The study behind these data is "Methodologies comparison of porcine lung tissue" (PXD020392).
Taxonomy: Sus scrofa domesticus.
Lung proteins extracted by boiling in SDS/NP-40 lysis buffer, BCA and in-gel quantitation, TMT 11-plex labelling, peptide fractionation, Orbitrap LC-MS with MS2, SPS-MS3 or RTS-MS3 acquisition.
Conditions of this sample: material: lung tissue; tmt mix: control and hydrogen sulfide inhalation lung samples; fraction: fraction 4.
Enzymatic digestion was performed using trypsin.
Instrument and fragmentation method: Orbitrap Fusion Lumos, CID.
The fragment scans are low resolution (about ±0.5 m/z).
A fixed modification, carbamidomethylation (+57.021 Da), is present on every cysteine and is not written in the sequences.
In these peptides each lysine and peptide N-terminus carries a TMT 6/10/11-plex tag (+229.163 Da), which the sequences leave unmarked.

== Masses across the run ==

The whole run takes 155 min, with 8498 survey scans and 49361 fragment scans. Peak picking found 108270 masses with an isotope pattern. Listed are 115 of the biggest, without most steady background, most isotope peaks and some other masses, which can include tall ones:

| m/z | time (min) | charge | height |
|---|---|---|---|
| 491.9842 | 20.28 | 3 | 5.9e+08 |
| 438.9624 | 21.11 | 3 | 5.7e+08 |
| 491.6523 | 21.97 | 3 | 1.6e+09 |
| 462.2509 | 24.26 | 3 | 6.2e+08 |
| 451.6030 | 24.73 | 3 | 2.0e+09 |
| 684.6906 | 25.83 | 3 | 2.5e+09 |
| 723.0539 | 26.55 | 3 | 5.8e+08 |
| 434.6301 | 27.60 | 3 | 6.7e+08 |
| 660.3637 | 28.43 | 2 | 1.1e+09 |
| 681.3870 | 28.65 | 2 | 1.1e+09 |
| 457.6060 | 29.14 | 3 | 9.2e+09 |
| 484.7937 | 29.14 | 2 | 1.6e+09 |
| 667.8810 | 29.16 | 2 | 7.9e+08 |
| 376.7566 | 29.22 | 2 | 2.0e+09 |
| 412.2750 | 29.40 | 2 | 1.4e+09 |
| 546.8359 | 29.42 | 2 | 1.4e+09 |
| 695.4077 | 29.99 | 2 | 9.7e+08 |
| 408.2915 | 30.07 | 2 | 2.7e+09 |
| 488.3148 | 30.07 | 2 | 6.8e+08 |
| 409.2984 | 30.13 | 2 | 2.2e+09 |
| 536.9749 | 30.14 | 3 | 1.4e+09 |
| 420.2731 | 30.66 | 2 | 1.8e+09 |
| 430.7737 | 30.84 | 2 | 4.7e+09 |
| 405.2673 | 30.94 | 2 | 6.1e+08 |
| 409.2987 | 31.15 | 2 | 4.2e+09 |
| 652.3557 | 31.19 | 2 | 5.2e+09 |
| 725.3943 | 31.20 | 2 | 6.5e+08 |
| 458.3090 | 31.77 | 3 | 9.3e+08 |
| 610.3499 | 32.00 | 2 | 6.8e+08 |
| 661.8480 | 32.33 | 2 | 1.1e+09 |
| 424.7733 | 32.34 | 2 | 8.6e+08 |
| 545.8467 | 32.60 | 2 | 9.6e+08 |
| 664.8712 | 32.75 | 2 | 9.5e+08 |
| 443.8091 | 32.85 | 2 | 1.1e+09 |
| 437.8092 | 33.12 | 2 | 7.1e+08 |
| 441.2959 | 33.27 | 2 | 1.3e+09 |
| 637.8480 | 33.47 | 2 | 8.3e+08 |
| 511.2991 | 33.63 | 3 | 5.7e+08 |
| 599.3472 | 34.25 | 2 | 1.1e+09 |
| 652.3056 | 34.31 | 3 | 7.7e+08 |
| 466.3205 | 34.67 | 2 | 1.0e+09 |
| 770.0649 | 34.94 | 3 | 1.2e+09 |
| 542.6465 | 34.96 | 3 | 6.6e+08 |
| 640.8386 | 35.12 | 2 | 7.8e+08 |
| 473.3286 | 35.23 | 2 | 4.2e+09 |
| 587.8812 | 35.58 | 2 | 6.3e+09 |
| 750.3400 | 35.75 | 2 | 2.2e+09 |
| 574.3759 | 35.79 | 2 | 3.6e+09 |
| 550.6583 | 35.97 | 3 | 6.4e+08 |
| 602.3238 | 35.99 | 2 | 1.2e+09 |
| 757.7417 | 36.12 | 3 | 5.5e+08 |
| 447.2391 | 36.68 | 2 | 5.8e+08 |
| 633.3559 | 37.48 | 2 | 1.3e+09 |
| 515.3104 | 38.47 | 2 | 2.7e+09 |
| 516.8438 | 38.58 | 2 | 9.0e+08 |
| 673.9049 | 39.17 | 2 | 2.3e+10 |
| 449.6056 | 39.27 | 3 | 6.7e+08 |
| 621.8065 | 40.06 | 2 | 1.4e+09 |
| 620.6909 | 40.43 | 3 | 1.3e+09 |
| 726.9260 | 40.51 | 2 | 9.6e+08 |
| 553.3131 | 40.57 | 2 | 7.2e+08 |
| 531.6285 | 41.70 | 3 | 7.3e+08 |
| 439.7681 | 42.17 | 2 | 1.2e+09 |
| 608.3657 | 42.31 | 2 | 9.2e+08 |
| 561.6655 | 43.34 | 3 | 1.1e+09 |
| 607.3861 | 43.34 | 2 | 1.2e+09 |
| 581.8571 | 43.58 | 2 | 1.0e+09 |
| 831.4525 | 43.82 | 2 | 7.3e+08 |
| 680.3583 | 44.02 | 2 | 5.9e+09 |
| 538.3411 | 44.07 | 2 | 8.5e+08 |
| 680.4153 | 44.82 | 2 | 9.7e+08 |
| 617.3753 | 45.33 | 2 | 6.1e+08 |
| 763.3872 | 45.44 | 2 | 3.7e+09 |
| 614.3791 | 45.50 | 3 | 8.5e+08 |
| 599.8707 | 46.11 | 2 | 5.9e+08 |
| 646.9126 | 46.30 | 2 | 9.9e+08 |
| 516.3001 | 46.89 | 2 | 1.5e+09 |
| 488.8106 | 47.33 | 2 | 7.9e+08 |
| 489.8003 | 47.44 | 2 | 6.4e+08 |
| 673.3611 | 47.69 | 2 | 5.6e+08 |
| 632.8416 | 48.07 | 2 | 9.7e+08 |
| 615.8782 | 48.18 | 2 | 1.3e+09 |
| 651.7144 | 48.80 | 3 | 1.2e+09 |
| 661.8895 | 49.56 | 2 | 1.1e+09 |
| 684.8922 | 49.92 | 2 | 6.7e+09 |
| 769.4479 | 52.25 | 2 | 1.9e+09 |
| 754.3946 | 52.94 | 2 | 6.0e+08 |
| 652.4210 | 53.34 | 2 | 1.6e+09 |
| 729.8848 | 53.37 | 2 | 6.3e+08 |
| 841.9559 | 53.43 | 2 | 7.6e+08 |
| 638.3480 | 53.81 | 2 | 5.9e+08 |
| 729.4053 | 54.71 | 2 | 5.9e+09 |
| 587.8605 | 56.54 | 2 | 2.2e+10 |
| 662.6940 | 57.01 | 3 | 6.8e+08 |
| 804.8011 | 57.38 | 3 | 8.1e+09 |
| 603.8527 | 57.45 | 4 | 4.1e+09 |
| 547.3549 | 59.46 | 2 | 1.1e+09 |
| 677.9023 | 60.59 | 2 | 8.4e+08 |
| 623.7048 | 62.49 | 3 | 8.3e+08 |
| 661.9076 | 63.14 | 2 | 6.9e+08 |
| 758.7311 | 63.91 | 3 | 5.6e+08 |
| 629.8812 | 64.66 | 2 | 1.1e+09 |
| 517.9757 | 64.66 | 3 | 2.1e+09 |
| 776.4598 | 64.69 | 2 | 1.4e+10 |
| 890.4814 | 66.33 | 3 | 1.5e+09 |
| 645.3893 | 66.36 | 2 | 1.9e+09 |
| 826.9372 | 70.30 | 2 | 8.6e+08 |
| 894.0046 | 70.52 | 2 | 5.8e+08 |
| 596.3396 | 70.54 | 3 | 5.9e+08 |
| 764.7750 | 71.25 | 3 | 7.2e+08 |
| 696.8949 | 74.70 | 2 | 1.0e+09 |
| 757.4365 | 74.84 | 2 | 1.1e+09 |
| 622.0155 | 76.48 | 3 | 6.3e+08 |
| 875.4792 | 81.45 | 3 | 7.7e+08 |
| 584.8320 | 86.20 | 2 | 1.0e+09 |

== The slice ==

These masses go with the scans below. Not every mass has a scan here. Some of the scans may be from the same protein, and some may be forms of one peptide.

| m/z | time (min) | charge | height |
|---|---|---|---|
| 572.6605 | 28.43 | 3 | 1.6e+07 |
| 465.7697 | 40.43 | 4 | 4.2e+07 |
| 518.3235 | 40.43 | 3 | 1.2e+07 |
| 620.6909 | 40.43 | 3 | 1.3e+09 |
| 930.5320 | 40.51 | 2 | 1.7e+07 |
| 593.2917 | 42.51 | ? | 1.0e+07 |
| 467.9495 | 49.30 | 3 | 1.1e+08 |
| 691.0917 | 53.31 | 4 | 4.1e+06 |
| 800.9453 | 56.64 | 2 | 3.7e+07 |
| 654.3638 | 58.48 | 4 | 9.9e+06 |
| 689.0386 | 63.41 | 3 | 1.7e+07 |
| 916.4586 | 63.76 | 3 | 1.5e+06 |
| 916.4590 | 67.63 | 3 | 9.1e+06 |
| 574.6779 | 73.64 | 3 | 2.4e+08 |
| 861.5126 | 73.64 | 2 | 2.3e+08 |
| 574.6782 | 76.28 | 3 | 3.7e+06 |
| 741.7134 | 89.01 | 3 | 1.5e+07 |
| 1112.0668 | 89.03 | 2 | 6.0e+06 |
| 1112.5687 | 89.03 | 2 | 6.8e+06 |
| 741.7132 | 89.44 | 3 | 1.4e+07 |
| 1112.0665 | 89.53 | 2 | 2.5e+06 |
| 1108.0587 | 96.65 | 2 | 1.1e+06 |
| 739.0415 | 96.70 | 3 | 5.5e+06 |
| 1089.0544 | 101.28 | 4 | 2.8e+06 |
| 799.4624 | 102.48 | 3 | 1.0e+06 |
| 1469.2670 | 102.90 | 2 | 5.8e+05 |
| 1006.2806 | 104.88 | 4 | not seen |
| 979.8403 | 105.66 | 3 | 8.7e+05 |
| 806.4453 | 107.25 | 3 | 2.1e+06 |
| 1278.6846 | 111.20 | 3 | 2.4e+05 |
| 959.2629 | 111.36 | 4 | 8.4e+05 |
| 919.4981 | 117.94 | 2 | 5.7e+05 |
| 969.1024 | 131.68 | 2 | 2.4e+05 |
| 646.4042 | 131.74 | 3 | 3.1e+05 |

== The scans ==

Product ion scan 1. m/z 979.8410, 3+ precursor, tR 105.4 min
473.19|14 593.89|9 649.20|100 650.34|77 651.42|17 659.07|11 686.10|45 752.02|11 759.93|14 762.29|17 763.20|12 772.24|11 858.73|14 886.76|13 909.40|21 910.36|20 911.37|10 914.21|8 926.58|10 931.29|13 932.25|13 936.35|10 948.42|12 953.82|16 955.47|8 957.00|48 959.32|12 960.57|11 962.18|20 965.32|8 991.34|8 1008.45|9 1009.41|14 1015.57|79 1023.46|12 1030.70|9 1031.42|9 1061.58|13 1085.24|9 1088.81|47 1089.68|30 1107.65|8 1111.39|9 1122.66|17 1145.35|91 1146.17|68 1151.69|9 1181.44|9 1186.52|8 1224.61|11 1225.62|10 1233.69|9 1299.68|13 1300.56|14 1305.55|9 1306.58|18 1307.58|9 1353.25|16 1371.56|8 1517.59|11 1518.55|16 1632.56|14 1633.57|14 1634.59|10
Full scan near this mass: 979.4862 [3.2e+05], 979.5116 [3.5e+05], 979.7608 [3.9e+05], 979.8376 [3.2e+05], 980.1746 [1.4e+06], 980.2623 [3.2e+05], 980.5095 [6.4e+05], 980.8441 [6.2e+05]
Interpretation: AADQAELEEIAFDPSLVFIPTEFR (90%)
Source protein: Collagen alpha-3(VI) chain (COL6A3, A0A8D0XST9)
Labelled peaks:
  649.20 y5
  686.10 b5 or b11++
  762.29 y6
  909.40 y7
  965.32 b16++
  991.34 y8-NH3
  1008.45 y8
  1088.81 b18++
  1145.35 b19++
  1186.52 b9
  1299.68 b22-H2O++ or b10
  1305.55 y11
  1517.59 b12
  1632.56 b13
  1633.57 b13 isotope

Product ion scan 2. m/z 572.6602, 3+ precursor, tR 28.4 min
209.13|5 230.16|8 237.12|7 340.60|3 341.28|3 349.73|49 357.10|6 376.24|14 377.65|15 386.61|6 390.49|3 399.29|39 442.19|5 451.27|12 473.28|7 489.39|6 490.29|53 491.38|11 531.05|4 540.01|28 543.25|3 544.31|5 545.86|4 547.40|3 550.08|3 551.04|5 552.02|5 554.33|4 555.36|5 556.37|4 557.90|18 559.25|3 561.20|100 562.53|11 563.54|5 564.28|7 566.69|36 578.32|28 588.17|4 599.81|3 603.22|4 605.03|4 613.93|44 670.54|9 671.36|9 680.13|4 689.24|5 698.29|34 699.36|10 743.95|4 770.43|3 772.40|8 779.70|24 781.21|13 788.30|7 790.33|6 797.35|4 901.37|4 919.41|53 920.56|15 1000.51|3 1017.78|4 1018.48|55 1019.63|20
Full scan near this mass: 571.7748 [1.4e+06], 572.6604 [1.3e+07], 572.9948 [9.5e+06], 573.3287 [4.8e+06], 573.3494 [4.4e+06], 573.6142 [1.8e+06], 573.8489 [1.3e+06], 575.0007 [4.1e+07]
Interpretation: TLSGTTEVHANK (99%)
Source protein: Collagen alpha-3(VI) chain (COL6A3, A0A8D0XST9)
Labelled peaks:
  349.73 y4++
  376.24 y1
  399.29 y5++
  451.27 b7-H2O++
  490.29 y2
  491.38 y2 isotope
  543.25 y3-H2O
  561.20 y3
  566.69 precursor-H2O+++
  578.32 b9++
  613.93 b10++
  670.54 b11++
  689.24 b5
  698.29 y4
  699.36 y4 isotope
  772.40 b6-H2O
  790.33 b6
  797.35 y5
  901.37 b7-H2O
  919.41 b7
  920.56 b7 isotope
  1000.51 b8-H2O
  1018.48 b8
  1019.63 b8 isotope

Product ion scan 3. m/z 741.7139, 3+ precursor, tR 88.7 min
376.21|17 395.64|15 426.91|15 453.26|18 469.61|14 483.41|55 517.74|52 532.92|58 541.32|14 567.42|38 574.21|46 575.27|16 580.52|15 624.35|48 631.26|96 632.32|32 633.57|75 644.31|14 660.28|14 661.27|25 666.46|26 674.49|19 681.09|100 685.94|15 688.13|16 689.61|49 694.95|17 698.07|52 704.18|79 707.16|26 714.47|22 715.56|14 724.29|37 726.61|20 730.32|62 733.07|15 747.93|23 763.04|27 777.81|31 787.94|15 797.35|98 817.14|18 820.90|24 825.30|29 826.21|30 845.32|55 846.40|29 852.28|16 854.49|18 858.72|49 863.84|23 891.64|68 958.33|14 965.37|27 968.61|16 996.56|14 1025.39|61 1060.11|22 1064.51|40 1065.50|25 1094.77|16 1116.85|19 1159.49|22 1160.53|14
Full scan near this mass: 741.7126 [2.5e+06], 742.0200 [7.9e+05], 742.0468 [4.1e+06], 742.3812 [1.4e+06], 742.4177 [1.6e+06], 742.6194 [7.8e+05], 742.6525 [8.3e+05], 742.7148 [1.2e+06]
Interpretation: DFVM(+15.99)NLVNSLDVGGDNIR (99%)
Source protein: Collagen alpha-3(VI) chain (COL6A3, A0A8D0XST9)
Labelled peaks:
  574.21 y5
  575.27 y5 isotope
  580.52 y11++
  624.35 b9-H2O++
  631.26 y6
  632.32 y6 isotope
  633.57 b9++
  730.32 y7
  787.94 b12-H2O++
  797.35 b12++
  817.14 y15++
  825.30 b13++
  845.32 y8
  846.40 y8 isotope
  852.28 b5
  958.33 y9
  965.37 b6
  968.61 b16++
  1025.39 b17++
  1064.51 b7
  1065.50 b7 isotope
  1159.49 y11

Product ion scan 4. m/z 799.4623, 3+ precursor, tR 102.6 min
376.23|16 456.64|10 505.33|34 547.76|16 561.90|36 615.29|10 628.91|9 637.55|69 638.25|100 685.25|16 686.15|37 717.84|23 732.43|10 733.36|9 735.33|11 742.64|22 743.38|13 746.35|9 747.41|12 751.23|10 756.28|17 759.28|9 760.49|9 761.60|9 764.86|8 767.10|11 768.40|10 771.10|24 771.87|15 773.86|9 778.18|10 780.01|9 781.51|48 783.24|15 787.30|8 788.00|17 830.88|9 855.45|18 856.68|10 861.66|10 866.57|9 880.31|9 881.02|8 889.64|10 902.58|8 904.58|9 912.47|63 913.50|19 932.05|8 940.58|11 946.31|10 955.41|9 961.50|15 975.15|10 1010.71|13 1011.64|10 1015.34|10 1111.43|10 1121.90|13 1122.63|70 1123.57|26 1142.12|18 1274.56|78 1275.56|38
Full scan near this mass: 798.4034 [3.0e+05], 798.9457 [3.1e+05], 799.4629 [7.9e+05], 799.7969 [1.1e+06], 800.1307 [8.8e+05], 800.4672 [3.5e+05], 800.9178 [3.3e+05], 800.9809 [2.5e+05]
Interpretation: QLTLLGGPIPN(+0.98)TGAALDFVLR (80%); else something unlisted (20%)
Source protein: Collagen alpha-3(VI) chain (COL6A3, A0A8D0XST9), if the peptide is right
Labelled peaks:
  505.33 b8++
  561.90 b9++
  638.25 y12++
  685.25 b4 or y13-H2O++
  855.45 b6
  904.58 y8 or y18-NH3++
  912.47 b7
  913.50 b7 isotope
  932.05 b17++
  961.50 y9
  1122.63 b9
  1123.57 b9 isotope
  1274.56 y12
  1275.56 y12 isotope

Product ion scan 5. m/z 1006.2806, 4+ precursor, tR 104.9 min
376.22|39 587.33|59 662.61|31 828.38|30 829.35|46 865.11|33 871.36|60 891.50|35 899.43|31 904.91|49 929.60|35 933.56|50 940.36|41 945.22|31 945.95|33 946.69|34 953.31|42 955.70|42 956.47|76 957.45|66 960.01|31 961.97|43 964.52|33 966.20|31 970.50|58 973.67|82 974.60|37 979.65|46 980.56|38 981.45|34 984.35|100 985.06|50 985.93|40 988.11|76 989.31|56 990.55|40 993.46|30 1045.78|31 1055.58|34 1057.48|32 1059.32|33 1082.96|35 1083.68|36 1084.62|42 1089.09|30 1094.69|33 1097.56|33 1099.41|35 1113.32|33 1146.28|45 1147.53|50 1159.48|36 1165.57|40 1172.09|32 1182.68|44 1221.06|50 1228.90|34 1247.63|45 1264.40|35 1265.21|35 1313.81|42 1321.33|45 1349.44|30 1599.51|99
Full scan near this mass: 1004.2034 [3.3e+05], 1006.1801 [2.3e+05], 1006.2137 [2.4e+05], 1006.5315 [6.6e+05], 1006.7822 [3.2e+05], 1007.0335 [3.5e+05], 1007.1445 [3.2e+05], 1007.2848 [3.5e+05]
Interpretation: LDIGQDLIQVAVAQYADTVRPEFYFN(+0.98)THPNK (85%); else something unlisted (15%)
Source protein: Collagen alpha-3(VI) chain (COL6A3, A0A8D0XST9)
Labelled peaks:
  376.22 y1
  587.33 y3
  871.36 b6
  940.36 y6
  964.52 b16++
  984.35 b7
  1083.68 y16++
  1097.56 b8
  1165.57 y17++
  1228.90 y18++
  1264.40 y19++
  1349.44 y21++
  1599.51 b26++

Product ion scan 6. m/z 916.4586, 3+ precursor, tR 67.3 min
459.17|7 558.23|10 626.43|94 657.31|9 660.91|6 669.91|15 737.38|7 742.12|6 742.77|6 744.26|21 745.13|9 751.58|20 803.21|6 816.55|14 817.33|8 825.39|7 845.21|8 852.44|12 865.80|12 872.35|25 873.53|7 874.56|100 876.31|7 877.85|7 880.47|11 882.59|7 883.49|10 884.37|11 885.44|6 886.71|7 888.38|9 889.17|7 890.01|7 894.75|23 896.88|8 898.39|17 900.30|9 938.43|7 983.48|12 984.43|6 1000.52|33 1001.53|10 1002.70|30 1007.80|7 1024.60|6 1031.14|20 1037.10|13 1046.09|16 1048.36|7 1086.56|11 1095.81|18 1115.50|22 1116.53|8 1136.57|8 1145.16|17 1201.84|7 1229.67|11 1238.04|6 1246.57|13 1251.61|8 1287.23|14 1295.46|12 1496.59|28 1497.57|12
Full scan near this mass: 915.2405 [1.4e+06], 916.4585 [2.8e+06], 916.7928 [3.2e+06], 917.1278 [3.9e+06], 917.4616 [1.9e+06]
Interpretation: TRPEFYLN(+0.98)SYMDQQSVVNAVR (95%)
Source protein: Collagen alpha-3(VI) chain (COL6A3, A0A8D0XST9)
Labelled peaks:
  459.17 y4
  558.23 y5
  626.43 b8++
  657.31 y6
  669.91 b9++
  744.26 y7
  745.13 y7 isotope
  751.58 b10++
  865.80 b12-NH3++ or b12-H2O++
  872.35 y8
  873.53 y8 isotope
  874.56 b12++
  938.43 b13++
  983.48 y9-NH3
  984.43 y9-NH3 isotope
  1000.52 y9
  1001.53 y9 isotope
  1002.70 b14++
  1037.10 b15-H2O++
  1046.09 b15++
  1086.56 b16-H2O++
  1095.81 b16++
  1115.50 y10
  1116.53 y10 isotope
  1136.57 b7
  1145.16 b17++
  1201.84 b18++
  1238.04 b19++
  1246.57 y11
  1251.61 b8
  1287.23 b20++
  1496.59 y13
  1497.57 y13 isotope

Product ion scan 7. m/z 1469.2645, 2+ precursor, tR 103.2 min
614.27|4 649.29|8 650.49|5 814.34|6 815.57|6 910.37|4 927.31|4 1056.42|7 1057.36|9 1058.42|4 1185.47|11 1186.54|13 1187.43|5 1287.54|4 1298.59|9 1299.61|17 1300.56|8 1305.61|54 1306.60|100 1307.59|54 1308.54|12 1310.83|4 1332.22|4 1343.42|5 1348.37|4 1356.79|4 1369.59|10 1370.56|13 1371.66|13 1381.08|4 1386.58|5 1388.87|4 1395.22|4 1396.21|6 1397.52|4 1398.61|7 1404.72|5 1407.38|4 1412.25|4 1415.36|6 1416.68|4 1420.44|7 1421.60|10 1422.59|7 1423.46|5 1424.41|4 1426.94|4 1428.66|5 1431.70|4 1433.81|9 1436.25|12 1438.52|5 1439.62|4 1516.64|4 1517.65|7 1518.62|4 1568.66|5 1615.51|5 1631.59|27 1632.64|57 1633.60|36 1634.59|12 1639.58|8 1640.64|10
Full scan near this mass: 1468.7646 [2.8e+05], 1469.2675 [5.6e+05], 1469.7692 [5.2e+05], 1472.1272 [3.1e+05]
Same neutral mass as scan 1, in a different charge state, but 2 min earlier. The peaks in common include that scan's b9, b12, b13, y5 and y11.
Interpretation: AADQAELEEIAFDPSLVFIPTEFR (70%); else AANQAELEEIAFDPSLVFIPTEFR as its M+1 isotope (20%)
Source protein: Collagen alpha-3(VI) chain (COL6A3, A0A8D0XST9), if the peptide is right
Labelled peaks, taking the likeliest candidate:
  649.29 y5
  910.37 b7-H2O
  1057.36 b8
  1058.42 b8 isotope
  1186.54 b9
  1187.43 b9 isotope
  1287.54 y11-H2O
  1299.61 b10
  1300.56 b10 isotope
  1305.61 y11
  1370.56 b11
  1371.66 b11 isotope
  1517.65 b12
  1518.62 b12 isotope
  1632.64 b13
  1633.60 b13 isotope

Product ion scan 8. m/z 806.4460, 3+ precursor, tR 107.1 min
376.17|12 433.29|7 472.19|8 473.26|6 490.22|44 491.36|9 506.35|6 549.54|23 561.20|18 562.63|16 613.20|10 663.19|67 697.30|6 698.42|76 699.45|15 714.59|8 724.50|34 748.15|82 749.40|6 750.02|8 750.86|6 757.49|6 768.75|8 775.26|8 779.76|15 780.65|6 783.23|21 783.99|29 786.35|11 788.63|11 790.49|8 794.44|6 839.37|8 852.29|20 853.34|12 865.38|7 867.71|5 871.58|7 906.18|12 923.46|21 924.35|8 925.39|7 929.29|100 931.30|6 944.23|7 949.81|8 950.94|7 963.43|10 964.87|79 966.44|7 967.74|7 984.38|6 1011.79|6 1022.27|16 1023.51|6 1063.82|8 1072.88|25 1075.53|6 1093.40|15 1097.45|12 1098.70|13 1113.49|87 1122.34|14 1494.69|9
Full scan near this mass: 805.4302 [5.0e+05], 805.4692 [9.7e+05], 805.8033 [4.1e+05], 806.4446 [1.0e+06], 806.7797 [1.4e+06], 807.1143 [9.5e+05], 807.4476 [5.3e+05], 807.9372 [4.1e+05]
Against scan 5, the neutral mass is about 1604.78 Da lighter. Recurring here: that scan's b6, b7, b8 and b16++.
Interpretation: LDIGQDLIQVAVAQYADTVR (99%)
Source protein: Collagen alpha-3(VI) chain (COL6A3, A0A8D0XST9)
Labelled peaks:
  472.19 y4-H2O
  490.22 y4
  491.36 y4 isotope
  561.20 y5
  663.19 b10++
  698.42 b11++
  724.50 y6
  748.15 b12++
  783.23 b13++
  852.29 y7
  871.58 b6
  923.46 y8
  924.35 y8 isotope
  929.29 b15++
  964.87 b16++
  966.44 b7-H2O
  984.38 b7
  1022.27 y9 or b17++
  1072.88 b18++
  1075.53 y10-H2O
  1093.40 y10
  1097.45 b8
  1122.34 b19++
  1494.69 b12

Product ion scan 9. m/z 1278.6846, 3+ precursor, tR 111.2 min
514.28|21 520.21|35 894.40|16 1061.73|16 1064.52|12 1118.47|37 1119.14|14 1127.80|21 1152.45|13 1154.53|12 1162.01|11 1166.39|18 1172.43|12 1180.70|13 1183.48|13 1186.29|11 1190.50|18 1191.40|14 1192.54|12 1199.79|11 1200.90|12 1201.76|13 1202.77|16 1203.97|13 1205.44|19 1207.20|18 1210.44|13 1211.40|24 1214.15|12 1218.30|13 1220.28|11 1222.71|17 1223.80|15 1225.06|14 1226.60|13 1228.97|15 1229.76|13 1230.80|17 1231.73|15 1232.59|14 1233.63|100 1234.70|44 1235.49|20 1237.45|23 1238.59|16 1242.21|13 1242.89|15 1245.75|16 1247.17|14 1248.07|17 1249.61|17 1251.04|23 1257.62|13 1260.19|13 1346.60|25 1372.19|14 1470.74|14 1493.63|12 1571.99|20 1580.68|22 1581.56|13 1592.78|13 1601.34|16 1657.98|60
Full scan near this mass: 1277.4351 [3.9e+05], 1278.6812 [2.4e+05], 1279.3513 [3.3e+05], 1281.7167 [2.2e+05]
Interpretation: GGAVPIGIGIGNADITEM(+15.99)QTISFIPDFAVAIPTFR (90%)
Source protein: Collagen alpha-3(VI) chain (COL6A3, A0A8D0XST9)
Labelled peaks:
  514.28 b4
  520.21 y4
  894.40 b8
  1064.52 b10
  1118.47 b21-H2O++ or y10-H2O
  1127.80 b21++
  1162.01 b22-H2O++
  1207.20 y21++
  1233.63 y11
  1234.70 y11 isotope
  1346.60 y12
  1470.74 y27++
  1493.63 y13
  1580.68 y14
  1581.56 y14 isotope
  1601.34 b30++
  1657.98 b31++

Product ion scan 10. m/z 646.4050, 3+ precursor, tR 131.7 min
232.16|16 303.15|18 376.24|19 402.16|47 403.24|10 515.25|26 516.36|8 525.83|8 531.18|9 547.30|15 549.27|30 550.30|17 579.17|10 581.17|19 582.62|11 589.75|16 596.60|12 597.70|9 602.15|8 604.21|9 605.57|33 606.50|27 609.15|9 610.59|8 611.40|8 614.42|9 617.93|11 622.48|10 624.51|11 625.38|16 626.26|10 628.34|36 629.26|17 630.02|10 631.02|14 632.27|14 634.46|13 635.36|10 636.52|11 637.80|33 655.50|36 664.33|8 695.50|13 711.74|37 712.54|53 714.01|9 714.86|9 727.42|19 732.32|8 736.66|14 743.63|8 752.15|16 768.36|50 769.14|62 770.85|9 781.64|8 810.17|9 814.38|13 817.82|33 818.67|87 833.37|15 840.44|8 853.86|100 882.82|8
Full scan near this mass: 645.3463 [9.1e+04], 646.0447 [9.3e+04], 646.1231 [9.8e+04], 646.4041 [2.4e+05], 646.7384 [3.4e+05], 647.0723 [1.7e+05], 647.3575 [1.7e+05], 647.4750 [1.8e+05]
Interpretation: IEDGVLQILVLLVAGR (90%)
Source protein: Collagen alpha-3(VI) chain (COL6A3, A0A8D0XST9)
Labelled peaks:
  232.16 y2
  303.15 y3
  402.16 y4
  403.24 y4 isotope
  515.25 y5
  516.36 y5 isotope
  549.27 b8++
  605.57 b9++
  628.34 y6
  629.26 y6 isotope
  655.50 b10++
  711.74 b11++
  727.42 y7
  768.36 b12++
  817.82 b13++
  840.44 y8
  853.86 b14++

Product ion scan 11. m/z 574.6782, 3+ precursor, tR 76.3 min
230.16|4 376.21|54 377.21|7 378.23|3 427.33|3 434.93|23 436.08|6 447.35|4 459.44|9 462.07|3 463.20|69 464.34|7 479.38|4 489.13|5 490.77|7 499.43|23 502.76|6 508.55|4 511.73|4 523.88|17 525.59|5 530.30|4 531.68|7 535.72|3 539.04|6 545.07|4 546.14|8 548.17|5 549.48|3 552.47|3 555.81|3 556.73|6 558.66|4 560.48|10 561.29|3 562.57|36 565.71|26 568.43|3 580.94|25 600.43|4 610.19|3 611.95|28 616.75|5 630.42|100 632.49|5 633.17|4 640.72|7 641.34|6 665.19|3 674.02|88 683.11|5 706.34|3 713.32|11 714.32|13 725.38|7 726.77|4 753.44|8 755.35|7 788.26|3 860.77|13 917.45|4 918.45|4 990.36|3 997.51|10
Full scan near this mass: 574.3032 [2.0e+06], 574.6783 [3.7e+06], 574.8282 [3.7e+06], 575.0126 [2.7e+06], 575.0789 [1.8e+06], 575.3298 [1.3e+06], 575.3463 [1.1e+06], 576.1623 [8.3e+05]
Interpretation: INIGGALEYVSK (99%)
Source protein: Collagen alpha-3(VI) chain (COL6A3, A0A8D0XST9)
Labelled peaks:
  376.21 y1
  377.21 y1 isotope
  434.93 b7++
  463.20 y2
  464.34 y2 isotope
  499.43 b8++
  580.94 b9++
  630.42 b10++
  674.02 b11++
  725.38 y4
  755.35 b6
  997.51 b8

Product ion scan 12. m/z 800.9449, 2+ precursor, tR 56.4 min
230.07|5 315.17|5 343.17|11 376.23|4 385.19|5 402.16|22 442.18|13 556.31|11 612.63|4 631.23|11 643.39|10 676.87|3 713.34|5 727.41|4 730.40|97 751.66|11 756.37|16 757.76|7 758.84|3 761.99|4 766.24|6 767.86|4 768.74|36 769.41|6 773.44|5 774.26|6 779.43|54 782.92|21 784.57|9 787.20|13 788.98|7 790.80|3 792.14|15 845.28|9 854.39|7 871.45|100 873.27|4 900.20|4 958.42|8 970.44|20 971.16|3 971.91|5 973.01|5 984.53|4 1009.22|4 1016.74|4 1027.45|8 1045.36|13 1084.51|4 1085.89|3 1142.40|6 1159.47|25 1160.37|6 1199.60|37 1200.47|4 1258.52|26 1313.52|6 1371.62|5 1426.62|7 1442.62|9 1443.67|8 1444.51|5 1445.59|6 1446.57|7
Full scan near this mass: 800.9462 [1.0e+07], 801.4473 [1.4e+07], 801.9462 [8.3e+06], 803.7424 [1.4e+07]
Compared with scan 3, the neutral mass is about 622.24 Da lighter. The peaks in common include that scan's y6, y7, y8, y9 and y11. Shifted by that mass: that scan's b6 to 343.17 (b1 here), b7 to 442.18 (b2 here).
Interpretation: LVNSLDVGGDNIR (99%)
Source protein: Collagen alpha-3(VI) chain (COL6A3, A0A8D0XST9)
Labelled peaks:
  315.17 a1
  343.17 b1
  385.19 y3-NH3
  402.16 y3
  442.18 b2
  556.31 b3
  631.23 y6
  643.39 b4
  713.34 y7-NH3
  730.40 y7
  756.37 b5
  792.14 precursor-H2O++
  845.28 y8
  854.39 b6-NH3
  871.45 b6
  958.42 y9
  970.44 b7
  1027.45 b8 or y10-H2O
  1045.36 y10
  1084.51 b9
  1142.40 y11-NH3
  1159.47 y11
  1160.37 y11 isotope
  1199.60 b10
  1200.47 b10 isotope
  1258.52 y12
  1313.52 b11
  1426.62 b12

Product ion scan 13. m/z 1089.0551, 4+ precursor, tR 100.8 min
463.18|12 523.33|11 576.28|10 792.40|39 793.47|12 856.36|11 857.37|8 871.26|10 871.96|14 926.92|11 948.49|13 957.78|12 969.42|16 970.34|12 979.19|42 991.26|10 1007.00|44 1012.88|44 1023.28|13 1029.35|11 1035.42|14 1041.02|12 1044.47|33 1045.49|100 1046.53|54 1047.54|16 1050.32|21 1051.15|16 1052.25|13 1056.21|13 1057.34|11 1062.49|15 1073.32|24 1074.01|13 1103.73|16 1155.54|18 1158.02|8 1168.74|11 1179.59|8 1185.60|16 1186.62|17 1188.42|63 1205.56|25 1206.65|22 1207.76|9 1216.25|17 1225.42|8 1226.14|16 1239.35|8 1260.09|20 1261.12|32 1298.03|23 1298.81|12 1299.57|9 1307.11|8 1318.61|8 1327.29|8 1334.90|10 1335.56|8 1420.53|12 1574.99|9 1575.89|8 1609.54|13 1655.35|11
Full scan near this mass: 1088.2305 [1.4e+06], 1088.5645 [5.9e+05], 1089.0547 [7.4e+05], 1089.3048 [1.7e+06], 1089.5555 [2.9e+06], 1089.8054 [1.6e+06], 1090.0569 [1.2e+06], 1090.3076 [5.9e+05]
Interpretation: VGNVQELSELSEQVLETLHDAM(+15.99)HETLCPGVTDISK (99%)
Source protein: Collagen alpha-3(VI) chain (COL6A3, A0A8D0XST9)
Labelled peaks:
  463.18 y2
  523.33 y8++
  576.28 y3
  792.40 y5
  793.47 y5 isotope
  856.36 b6
  857.37 b6 isotope
  948.49 y7
  969.42 b7
  970.34 b7 isotope
  979.19 b24+++
  1012.88 b25+++
  1045.49 y8
  1046.53 y8 isotope
  1050.32 b26+++
  1103.73 b27+++
  1185.60 b9 or y19++
  1205.56 y9
  1206.65 y9 isotope
  1225.42 b20++
  1260.09 b32+++
  1261.12 b21++
  1307.11 y21++
  1318.61 y10
  1334.90 b22++
  1420.53 y23++
  1574.99 b26++

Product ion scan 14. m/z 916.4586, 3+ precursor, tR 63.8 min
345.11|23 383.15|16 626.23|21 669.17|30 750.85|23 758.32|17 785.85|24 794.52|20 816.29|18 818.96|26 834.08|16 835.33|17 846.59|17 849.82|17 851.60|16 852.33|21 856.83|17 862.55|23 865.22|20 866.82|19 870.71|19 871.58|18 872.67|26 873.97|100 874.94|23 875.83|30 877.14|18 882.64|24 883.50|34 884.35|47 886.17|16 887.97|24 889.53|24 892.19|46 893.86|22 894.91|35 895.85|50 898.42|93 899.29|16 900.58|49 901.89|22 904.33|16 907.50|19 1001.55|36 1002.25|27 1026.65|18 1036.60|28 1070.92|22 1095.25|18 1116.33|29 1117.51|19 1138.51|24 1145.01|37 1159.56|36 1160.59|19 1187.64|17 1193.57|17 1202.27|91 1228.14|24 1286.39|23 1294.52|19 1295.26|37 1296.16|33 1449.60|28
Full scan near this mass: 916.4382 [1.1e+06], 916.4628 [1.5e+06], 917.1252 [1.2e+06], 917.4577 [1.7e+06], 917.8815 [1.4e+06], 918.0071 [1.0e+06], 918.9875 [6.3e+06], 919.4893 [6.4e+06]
The same precursor as scan 6, but 4 min earlier. A modification may sit on another residue here, which would move the fragments between the two sites. The peaks in common include scan 6's b17++, b18++ and y8.
Interpretation: TRPEFYLNSYMDQ(+0.98)QSVVNAVR (75%); else TRPEFYLNSYMDQQSVVN(+0.98)AVR (20%)
Source protein: Collagen alpha-3(VI) chain (COL6A3, A0A8D0XST9)
Labelled peaks, taking the likeliest candidate:
  345.11 y3
  750.85 b10++
  816.29 b11++
  872.67 y8
  873.97 b12++
  1001.55 y9
  1145.01 b17++
  1202.27 b18++

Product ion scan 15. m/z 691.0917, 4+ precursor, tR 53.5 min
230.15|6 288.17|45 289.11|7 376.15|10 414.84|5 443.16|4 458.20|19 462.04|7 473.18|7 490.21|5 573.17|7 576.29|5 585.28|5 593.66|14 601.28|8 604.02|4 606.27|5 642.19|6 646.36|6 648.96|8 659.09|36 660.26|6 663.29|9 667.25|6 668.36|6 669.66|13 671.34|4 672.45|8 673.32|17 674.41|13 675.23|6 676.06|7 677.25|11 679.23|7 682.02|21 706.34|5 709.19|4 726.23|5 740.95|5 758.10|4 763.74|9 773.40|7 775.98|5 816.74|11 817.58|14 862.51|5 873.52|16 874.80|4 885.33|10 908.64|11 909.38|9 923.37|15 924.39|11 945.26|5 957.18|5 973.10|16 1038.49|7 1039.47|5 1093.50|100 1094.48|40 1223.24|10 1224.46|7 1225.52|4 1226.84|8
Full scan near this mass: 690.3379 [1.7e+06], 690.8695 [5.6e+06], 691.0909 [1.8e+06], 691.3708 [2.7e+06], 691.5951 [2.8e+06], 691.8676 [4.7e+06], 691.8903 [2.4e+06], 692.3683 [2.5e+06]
Interpretation: GGSGLN(+0.98)TGAALSYVHANHFTEAGGSR (95%)
Source protein: Collagen alpha-3(VI) chain (COL6A3, A0A8D0XST9)
Labelled peaks:
  376.15 y4
  576.29 y6
  601.28 b5
  677.25 y7
  773.40 y14++
  816.74 y15++
  873.52 y16++
  909.38 y17++
  973.10 y19++
  1093.50 b20++

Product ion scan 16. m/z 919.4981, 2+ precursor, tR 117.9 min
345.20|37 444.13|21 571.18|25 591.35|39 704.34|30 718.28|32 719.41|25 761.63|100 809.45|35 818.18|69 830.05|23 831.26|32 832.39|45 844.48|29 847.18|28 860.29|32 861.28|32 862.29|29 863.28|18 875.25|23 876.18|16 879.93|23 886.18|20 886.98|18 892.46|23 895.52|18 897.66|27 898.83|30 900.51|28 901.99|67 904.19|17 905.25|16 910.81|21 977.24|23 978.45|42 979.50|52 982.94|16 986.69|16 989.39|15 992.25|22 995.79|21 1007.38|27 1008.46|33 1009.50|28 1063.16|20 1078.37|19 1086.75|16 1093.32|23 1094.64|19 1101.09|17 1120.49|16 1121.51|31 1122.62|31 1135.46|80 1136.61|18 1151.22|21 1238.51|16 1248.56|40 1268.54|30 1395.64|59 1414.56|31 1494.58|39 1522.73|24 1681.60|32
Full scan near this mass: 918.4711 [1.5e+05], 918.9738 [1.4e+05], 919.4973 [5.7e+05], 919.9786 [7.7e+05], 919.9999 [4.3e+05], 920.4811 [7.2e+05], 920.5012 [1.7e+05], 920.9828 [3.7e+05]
Interpretation: DILFLFDGSGNLLGQ (65%); else something unlisted (35%)
Source protein: Collagen alpha-3(VI) chain (COL6A3, A0A8D0XST9), if the peptide is right
Labelled peaks:
  345.20 b1
  571.18 b3
  718.28 b4
  831.26 b5
  860.29 y9
  978.45 b6
  989.39 y10-H2O
  1007.38 y10
  1120.49 y11

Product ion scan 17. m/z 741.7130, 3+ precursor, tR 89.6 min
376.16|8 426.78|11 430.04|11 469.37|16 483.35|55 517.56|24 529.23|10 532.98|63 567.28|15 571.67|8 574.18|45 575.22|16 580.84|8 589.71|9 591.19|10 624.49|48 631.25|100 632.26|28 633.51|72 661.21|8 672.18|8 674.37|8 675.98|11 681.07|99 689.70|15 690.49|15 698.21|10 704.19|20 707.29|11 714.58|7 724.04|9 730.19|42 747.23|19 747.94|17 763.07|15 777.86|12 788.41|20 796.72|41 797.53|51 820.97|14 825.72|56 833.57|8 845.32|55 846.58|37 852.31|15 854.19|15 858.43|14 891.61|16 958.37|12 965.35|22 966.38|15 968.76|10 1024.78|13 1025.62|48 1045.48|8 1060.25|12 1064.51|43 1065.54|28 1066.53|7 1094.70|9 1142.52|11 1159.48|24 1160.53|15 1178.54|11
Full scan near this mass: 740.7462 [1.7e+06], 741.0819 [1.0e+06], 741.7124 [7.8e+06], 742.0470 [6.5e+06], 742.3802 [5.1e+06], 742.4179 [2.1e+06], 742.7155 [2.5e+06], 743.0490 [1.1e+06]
Same precursor as scan 3. Shared peaks include that scan's b9++, b13++, y5, y6, y7, y8, y9 and y11.
Interpretation: DFVM(+15.99)NLVNSLDVGGDNIR (99%)
Source protein: Collagen alpha-3(VI) chain (COL6A3, A0A8D0XST9)
Labelled peaks:
  483.35 b6++
  574.18 y5
  575.22 y5 isotope
  591.19 b3
  624.49 b9-H2O++
  631.25 y6
  632.26 y6 isotope
  633.51 b9++
  681.07 b10-H2O++
  689.70 b10++
  730.19 y7
  747.23 b11++
  796.72 b12++
  825.72 b13++
  845.32 y8
  852.31 b5
  854.19 b14++
  958.37 y9
  965.35 b6
  966.38 b6 isotope
  1045.48 y10
  1064.51 b7
  1065.54 b7 isotope
  1142.52 y11-NH3
  1159.48 y11
  1178.54 b8

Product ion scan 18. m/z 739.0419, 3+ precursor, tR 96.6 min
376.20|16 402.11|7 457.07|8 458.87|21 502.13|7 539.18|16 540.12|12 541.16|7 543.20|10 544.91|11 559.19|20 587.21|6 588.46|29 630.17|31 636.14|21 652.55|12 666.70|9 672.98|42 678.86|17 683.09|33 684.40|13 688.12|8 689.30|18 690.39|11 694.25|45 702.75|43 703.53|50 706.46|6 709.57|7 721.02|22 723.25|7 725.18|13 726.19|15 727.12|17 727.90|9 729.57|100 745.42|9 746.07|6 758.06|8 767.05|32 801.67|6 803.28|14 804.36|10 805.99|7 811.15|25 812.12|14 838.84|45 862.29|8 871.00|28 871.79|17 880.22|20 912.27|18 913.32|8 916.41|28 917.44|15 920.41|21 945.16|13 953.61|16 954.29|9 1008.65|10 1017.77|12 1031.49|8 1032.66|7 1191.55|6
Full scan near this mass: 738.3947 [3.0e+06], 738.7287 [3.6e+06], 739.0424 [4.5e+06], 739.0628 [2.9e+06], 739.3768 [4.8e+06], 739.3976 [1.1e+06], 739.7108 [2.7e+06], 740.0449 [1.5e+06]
Interpretation: DVVFLIDGSQTAGPEFQY (90%)
Source protein: Collagen alpha-3(VI) chain (COL6A3, A0A8D0XST9)
Labelled peaks:
  457.07 y3
  543.20 b3
  588.46 b9++
  652.55 b10++
  683.09 y5
  702.75 b11++
  723.25 y6-NH3
  729.57 b12-H2O++
  767.05 b13++
  803.28 b5
  811.15 y7
  812.12 y7 isotope
  871.00 b15-H2O++
  880.22 b15++
  912.27 y8
  913.32 y8 isotope
  916.41 b6
  917.44 b6 isotope
  953.61 b16++
  1017.77 b17++
  1031.49 b7

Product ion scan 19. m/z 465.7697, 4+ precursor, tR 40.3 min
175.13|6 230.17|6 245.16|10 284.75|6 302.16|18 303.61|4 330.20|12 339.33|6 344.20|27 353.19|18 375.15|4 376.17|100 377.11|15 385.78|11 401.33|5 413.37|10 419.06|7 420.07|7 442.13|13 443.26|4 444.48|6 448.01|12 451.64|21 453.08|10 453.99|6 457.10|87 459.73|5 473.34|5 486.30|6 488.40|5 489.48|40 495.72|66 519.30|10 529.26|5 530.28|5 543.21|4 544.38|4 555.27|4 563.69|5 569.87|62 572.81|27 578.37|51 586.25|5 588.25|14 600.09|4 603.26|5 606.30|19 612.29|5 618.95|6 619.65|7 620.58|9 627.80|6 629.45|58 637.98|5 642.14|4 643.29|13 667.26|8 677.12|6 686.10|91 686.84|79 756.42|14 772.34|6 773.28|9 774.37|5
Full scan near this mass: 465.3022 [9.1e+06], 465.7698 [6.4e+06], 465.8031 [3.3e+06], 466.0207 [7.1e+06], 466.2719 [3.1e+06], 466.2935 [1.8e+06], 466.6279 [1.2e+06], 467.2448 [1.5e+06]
Interpretation: SSDSVDRPALNLK (99%)
Source protein: Collagen alpha-3(VI) chain (COL6A3, A0A8D0XST9)
Labelled peaks:
  245.16 y2++
  302.16 y3++
  376.17 y1 or a2
  448.01 y10+++
  489.48 y2
  519.30 b3
  572.81 b9++
  578.37 y8++
  588.25 b4-H2O
  603.26 y3
  606.30 b4
  620.58 b10-H2O++
  629.45 b10++
  686.10 b11++

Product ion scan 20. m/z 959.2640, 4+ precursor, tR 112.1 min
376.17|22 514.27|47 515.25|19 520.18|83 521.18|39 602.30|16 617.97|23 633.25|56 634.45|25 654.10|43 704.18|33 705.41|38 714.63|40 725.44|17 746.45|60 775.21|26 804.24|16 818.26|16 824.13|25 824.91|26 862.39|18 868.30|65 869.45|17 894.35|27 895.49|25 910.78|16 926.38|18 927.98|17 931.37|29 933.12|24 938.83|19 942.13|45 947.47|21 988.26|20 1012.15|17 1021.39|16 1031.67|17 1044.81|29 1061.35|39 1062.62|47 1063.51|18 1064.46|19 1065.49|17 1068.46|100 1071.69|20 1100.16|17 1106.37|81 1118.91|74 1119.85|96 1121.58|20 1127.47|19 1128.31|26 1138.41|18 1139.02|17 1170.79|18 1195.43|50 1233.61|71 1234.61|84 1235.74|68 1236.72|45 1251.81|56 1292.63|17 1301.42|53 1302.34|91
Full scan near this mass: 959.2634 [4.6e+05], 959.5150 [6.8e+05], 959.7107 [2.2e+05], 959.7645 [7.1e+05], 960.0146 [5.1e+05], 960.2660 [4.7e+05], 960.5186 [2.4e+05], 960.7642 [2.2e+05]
Same neutral mass as scan 9, at another charge. The peaks in common include scan 9's b4, b8, b10, b21++, y4 and y11.
Interpretation: GGAVPIGIGIGNADITEM(+15.99)QTISFIPDFAVAIPTFR (90%)
Source protein: Collagen alpha-3(VI) chain (COL6A3, A0A8D0XST9)
Labelled peaks:
  514.27 b4
  515.25 b4 isotope
  520.18 y4
  521.18 y4 isotope
  633.25 y5
  634.45 y5 isotope
  894.35 b8
  947.47 b18-H2O++
  1021.39 y9
  1064.46 b10
  1100.16 y19++
  1121.58 b11
  1127.47 b21++
  1233.61 y11
  1301.42 b24++

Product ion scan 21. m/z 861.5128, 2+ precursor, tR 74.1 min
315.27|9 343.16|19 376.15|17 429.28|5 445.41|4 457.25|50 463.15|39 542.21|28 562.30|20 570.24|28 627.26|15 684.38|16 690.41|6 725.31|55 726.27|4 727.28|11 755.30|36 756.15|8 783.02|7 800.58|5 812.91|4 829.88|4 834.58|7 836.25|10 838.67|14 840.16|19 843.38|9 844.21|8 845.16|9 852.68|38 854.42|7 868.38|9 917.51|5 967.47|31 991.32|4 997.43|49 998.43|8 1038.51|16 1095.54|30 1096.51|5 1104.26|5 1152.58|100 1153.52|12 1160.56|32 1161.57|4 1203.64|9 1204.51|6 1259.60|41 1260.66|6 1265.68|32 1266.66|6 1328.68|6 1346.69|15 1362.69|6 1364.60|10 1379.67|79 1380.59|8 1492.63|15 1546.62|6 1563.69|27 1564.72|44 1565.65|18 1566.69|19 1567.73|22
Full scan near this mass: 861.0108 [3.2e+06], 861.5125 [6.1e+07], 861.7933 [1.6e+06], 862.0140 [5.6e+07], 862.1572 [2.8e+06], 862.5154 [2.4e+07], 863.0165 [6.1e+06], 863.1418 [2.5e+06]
Same neutral mass as scan 11, in a different charge state, but 2 min earlier. The peaks in common include scan 11's b6, b8, y1, y2 and y4.
Interpretation: INIGGALEYVSK (99%)
Source protein: Collagen alpha-3(VI) chain (COL6A3, A0A8D0XST9)
Labelled peaks:
  315.27 a1
  343.16 b1
  376.15 y1
  429.28 a2
  457.25 b2
  463.15 y2
  542.21 a3
  562.30 y3
  570.24 b3
  627.26 b4
  684.38 b5
  690.41 y11++
  725.31 y4
  726.27 y4 isotope
  755.30 b6
  756.15 b6 isotope
  852.68 precursor-H2O++
  854.42 y5
  868.38 b7
  967.47 y6
  997.43 b8
  998.43 b8 isotope
  1038.51 y7
  1095.54 y8
  1096.51 y8 isotope
  1152.58 y9
  1153.52 y9 isotope
  1160.56 b9
  1161.57 b9 isotope
  1259.60 b10
  1260.66 b10 isotope
  1265.68 y10
  1266.66 y10 isotope
  1328.68 b11-H2O
  1346.69 b11
  1362.69 y11-NH3
  1379.67 y11
  1380.59 y11 isotope

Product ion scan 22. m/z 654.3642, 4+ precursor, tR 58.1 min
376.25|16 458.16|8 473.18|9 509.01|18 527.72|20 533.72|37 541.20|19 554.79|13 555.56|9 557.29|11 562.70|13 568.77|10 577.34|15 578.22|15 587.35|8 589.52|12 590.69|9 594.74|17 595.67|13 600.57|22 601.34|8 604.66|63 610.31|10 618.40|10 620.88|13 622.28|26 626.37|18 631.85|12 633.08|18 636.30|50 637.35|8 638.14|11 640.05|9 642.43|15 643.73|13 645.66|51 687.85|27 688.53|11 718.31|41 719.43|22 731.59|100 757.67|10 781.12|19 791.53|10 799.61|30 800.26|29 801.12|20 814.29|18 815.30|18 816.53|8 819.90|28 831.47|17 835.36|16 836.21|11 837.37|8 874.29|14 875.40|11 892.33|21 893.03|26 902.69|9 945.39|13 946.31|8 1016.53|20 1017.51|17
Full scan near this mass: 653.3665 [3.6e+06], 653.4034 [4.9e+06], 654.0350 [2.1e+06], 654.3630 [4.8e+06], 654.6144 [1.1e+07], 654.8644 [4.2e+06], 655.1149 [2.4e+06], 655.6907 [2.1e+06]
Interpretation: VEFLLNAHSSKDEVQNAVR (99%)
Source protein: Collagen alpha-3(VI) chain (COL6A3, A0A8D0XST9)
Labelled peaks:
  458.16 b2
  533.72 y12+++
  577.34 a3 or b8++
  587.35 y5
  620.88 b9++
  687.85 y10++
  718.31 b4
  719.43 b4 isotope
  731.59 y11++
  815.30 y7
  831.47 b5
  835.36 y13++
  892.33 y14++
  945.39 b6
  946.31 b6 isotope
  1016.53 b7

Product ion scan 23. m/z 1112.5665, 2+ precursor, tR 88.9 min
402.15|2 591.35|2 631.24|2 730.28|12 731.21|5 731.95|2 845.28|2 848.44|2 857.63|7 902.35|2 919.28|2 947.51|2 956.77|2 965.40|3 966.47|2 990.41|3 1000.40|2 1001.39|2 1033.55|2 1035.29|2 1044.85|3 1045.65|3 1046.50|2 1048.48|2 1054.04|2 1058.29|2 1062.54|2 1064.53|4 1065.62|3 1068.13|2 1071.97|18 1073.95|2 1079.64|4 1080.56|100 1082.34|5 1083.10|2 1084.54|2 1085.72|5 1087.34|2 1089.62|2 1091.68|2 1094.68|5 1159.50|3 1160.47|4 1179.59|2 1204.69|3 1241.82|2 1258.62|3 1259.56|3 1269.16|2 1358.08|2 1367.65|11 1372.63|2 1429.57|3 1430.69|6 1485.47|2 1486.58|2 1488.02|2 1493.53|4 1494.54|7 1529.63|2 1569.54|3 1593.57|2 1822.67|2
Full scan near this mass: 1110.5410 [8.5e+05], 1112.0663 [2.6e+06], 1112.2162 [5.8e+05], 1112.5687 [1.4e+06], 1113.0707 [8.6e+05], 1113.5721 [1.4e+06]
Compared with scan 3, this peptide measures about 1.00 Da heavier. The peaks in common include scan 3's b6, b7, y6 and y7.
Interpretation: DFVM(+15.99)NLVN(+0.98)SLDVGGDNIR (60%); else DFVM(+15.99)NLVNSLDVGGDNIR as its M+1 isotope (25%); else DFVM(+15.99)N(+0.98)LVNSLDVGGDNIR (5%)
Source protein: Collagen alpha-3(VI) chain (COL6A3, A0A8D0XST9)
Labelled peaks, taking the likeliest candidate:
  402.15 y3
  631.24 y6
  730.28 y7
  731.21 y7 isotope
  947.51 b6-H2O
  965.40 b6
  1064.53 b7
  1160.47 y11
  1259.56 y12
  1486.58 y14
  1494.54 b11
  1822.67 b15

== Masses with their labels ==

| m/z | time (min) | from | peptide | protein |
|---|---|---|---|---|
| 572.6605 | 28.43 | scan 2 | TLSGTTEVHANK | COL6A3 |
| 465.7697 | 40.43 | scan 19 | SSDSVDRPALNLK | COL6A3 |
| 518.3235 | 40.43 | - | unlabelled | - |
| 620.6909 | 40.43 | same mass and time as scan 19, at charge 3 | SSDSVDRPALNLK | COL6A3 |
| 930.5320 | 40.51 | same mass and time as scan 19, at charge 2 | SSDSVDRPALNLK | COL6A3 |
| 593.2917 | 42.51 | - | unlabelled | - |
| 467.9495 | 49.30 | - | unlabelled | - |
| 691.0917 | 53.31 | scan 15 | GGSGLN(+0.98)TGAALSYVHANHFTEAGGSR | COL6A3 |
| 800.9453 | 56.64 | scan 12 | LVNSLDVGGDNIR | COL6A3 |
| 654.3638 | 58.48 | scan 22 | VEFLLNAHSSKDEVQNAVR | COL6A3 |
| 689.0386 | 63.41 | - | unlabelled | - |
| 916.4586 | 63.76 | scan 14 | TRPEFYLNSYMDQ(+0.98)QSVVNAVR (site uncertain) | COL6A3 |
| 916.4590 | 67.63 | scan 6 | TRPEFYLN(+0.98)SYMDQQSVVNAVR | COL6A3 |
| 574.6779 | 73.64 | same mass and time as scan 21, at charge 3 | INIGGALEYVSK | COL6A3 |
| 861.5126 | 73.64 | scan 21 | INIGGALEYVSK | COL6A3 |
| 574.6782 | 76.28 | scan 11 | INIGGALEYVSK | COL6A3 |
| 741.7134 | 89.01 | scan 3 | DFVM(+15.99)NLVNSLDVGGDNIR | COL6A3 |
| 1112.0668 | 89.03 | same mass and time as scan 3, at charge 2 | DFVM(+15.99)NLVNSLDVGGDNIR | COL6A3 |
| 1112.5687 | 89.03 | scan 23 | DFVM(+15.99)NLVN(+0.98)SLDVGGDNIR (uncertain) | COL6A3 |
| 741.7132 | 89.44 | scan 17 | DFVM(+15.99)NLVNSLDVGGDNIR | COL6A3 |
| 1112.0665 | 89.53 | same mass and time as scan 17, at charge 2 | DFVM(+15.99)NLVNSLDVGGDNIR | COL6A3 |
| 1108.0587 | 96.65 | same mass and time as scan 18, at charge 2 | DVVFLIDGSQTAGPEFQY | COL6A3 |
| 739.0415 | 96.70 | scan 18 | DVVFLIDGSQTAGPEFQY | COL6A3 |
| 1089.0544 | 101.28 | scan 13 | VGNVQELSELSEQVLETLHDAM(+15.99)HETLCPGVTDISK | COL6A3 |
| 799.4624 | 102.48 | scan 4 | QLTLLGGPIPN(+0.98)TGAALDFVLR (uncertain) | COL6A3, if the peptide is right |
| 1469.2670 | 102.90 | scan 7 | AADQAELEEIAFDPSLVFIPTEFR (uncertain) | COL6A3, if the peptide is right |
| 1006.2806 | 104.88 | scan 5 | LDIGQDLIQVAVAQYADTVRPEFYFN(+0.98)THPNK | COL6A3 |
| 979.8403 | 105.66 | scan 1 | AADQAELEEIAFDPSLVFIPTEFR | COL6A3 |
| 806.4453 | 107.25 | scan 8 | LDIGQDLIQVAVAQYADTVR | COL6A3 |
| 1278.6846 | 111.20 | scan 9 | GGAVPIGIGIGNADITEM(+15.99)QTISFIPDFAVAIPTFR | COL6A3 |
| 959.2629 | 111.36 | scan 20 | GGAVPIGIGIGNADITEM(+15.99)QTISFIPDFAVAIPTFR | COL6A3 |
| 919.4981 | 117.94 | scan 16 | DILFLFDGSGNLLGQ (uncertain) | COL6A3, if the peptide is right |
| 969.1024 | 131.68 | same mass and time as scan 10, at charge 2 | IEDGVLQILVLLVAGR | COL6A3 |
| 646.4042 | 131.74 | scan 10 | IEDGVLQILVLLVAGR | COL6A3 |

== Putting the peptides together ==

- Scans 1, 2, 3, 5, 6, 8, 9, 10, 11, 12, 13, 14, 15, 17, 18, 19, 20, 21, 22 and 23: 15 peptides of Collagen alpha-3(VI) chain (COL6A3, A0A8D0XST9). These scans cover residues 474-504, 585-608, 625-636, 659-676, 712-737, 935-963, 1075-1095, 1157-1191, 1232-1249, 1281-1299, 1309-1320 and 1798-1832 of its 3191 residues. Scans 4, 7 and 16 may belong here too.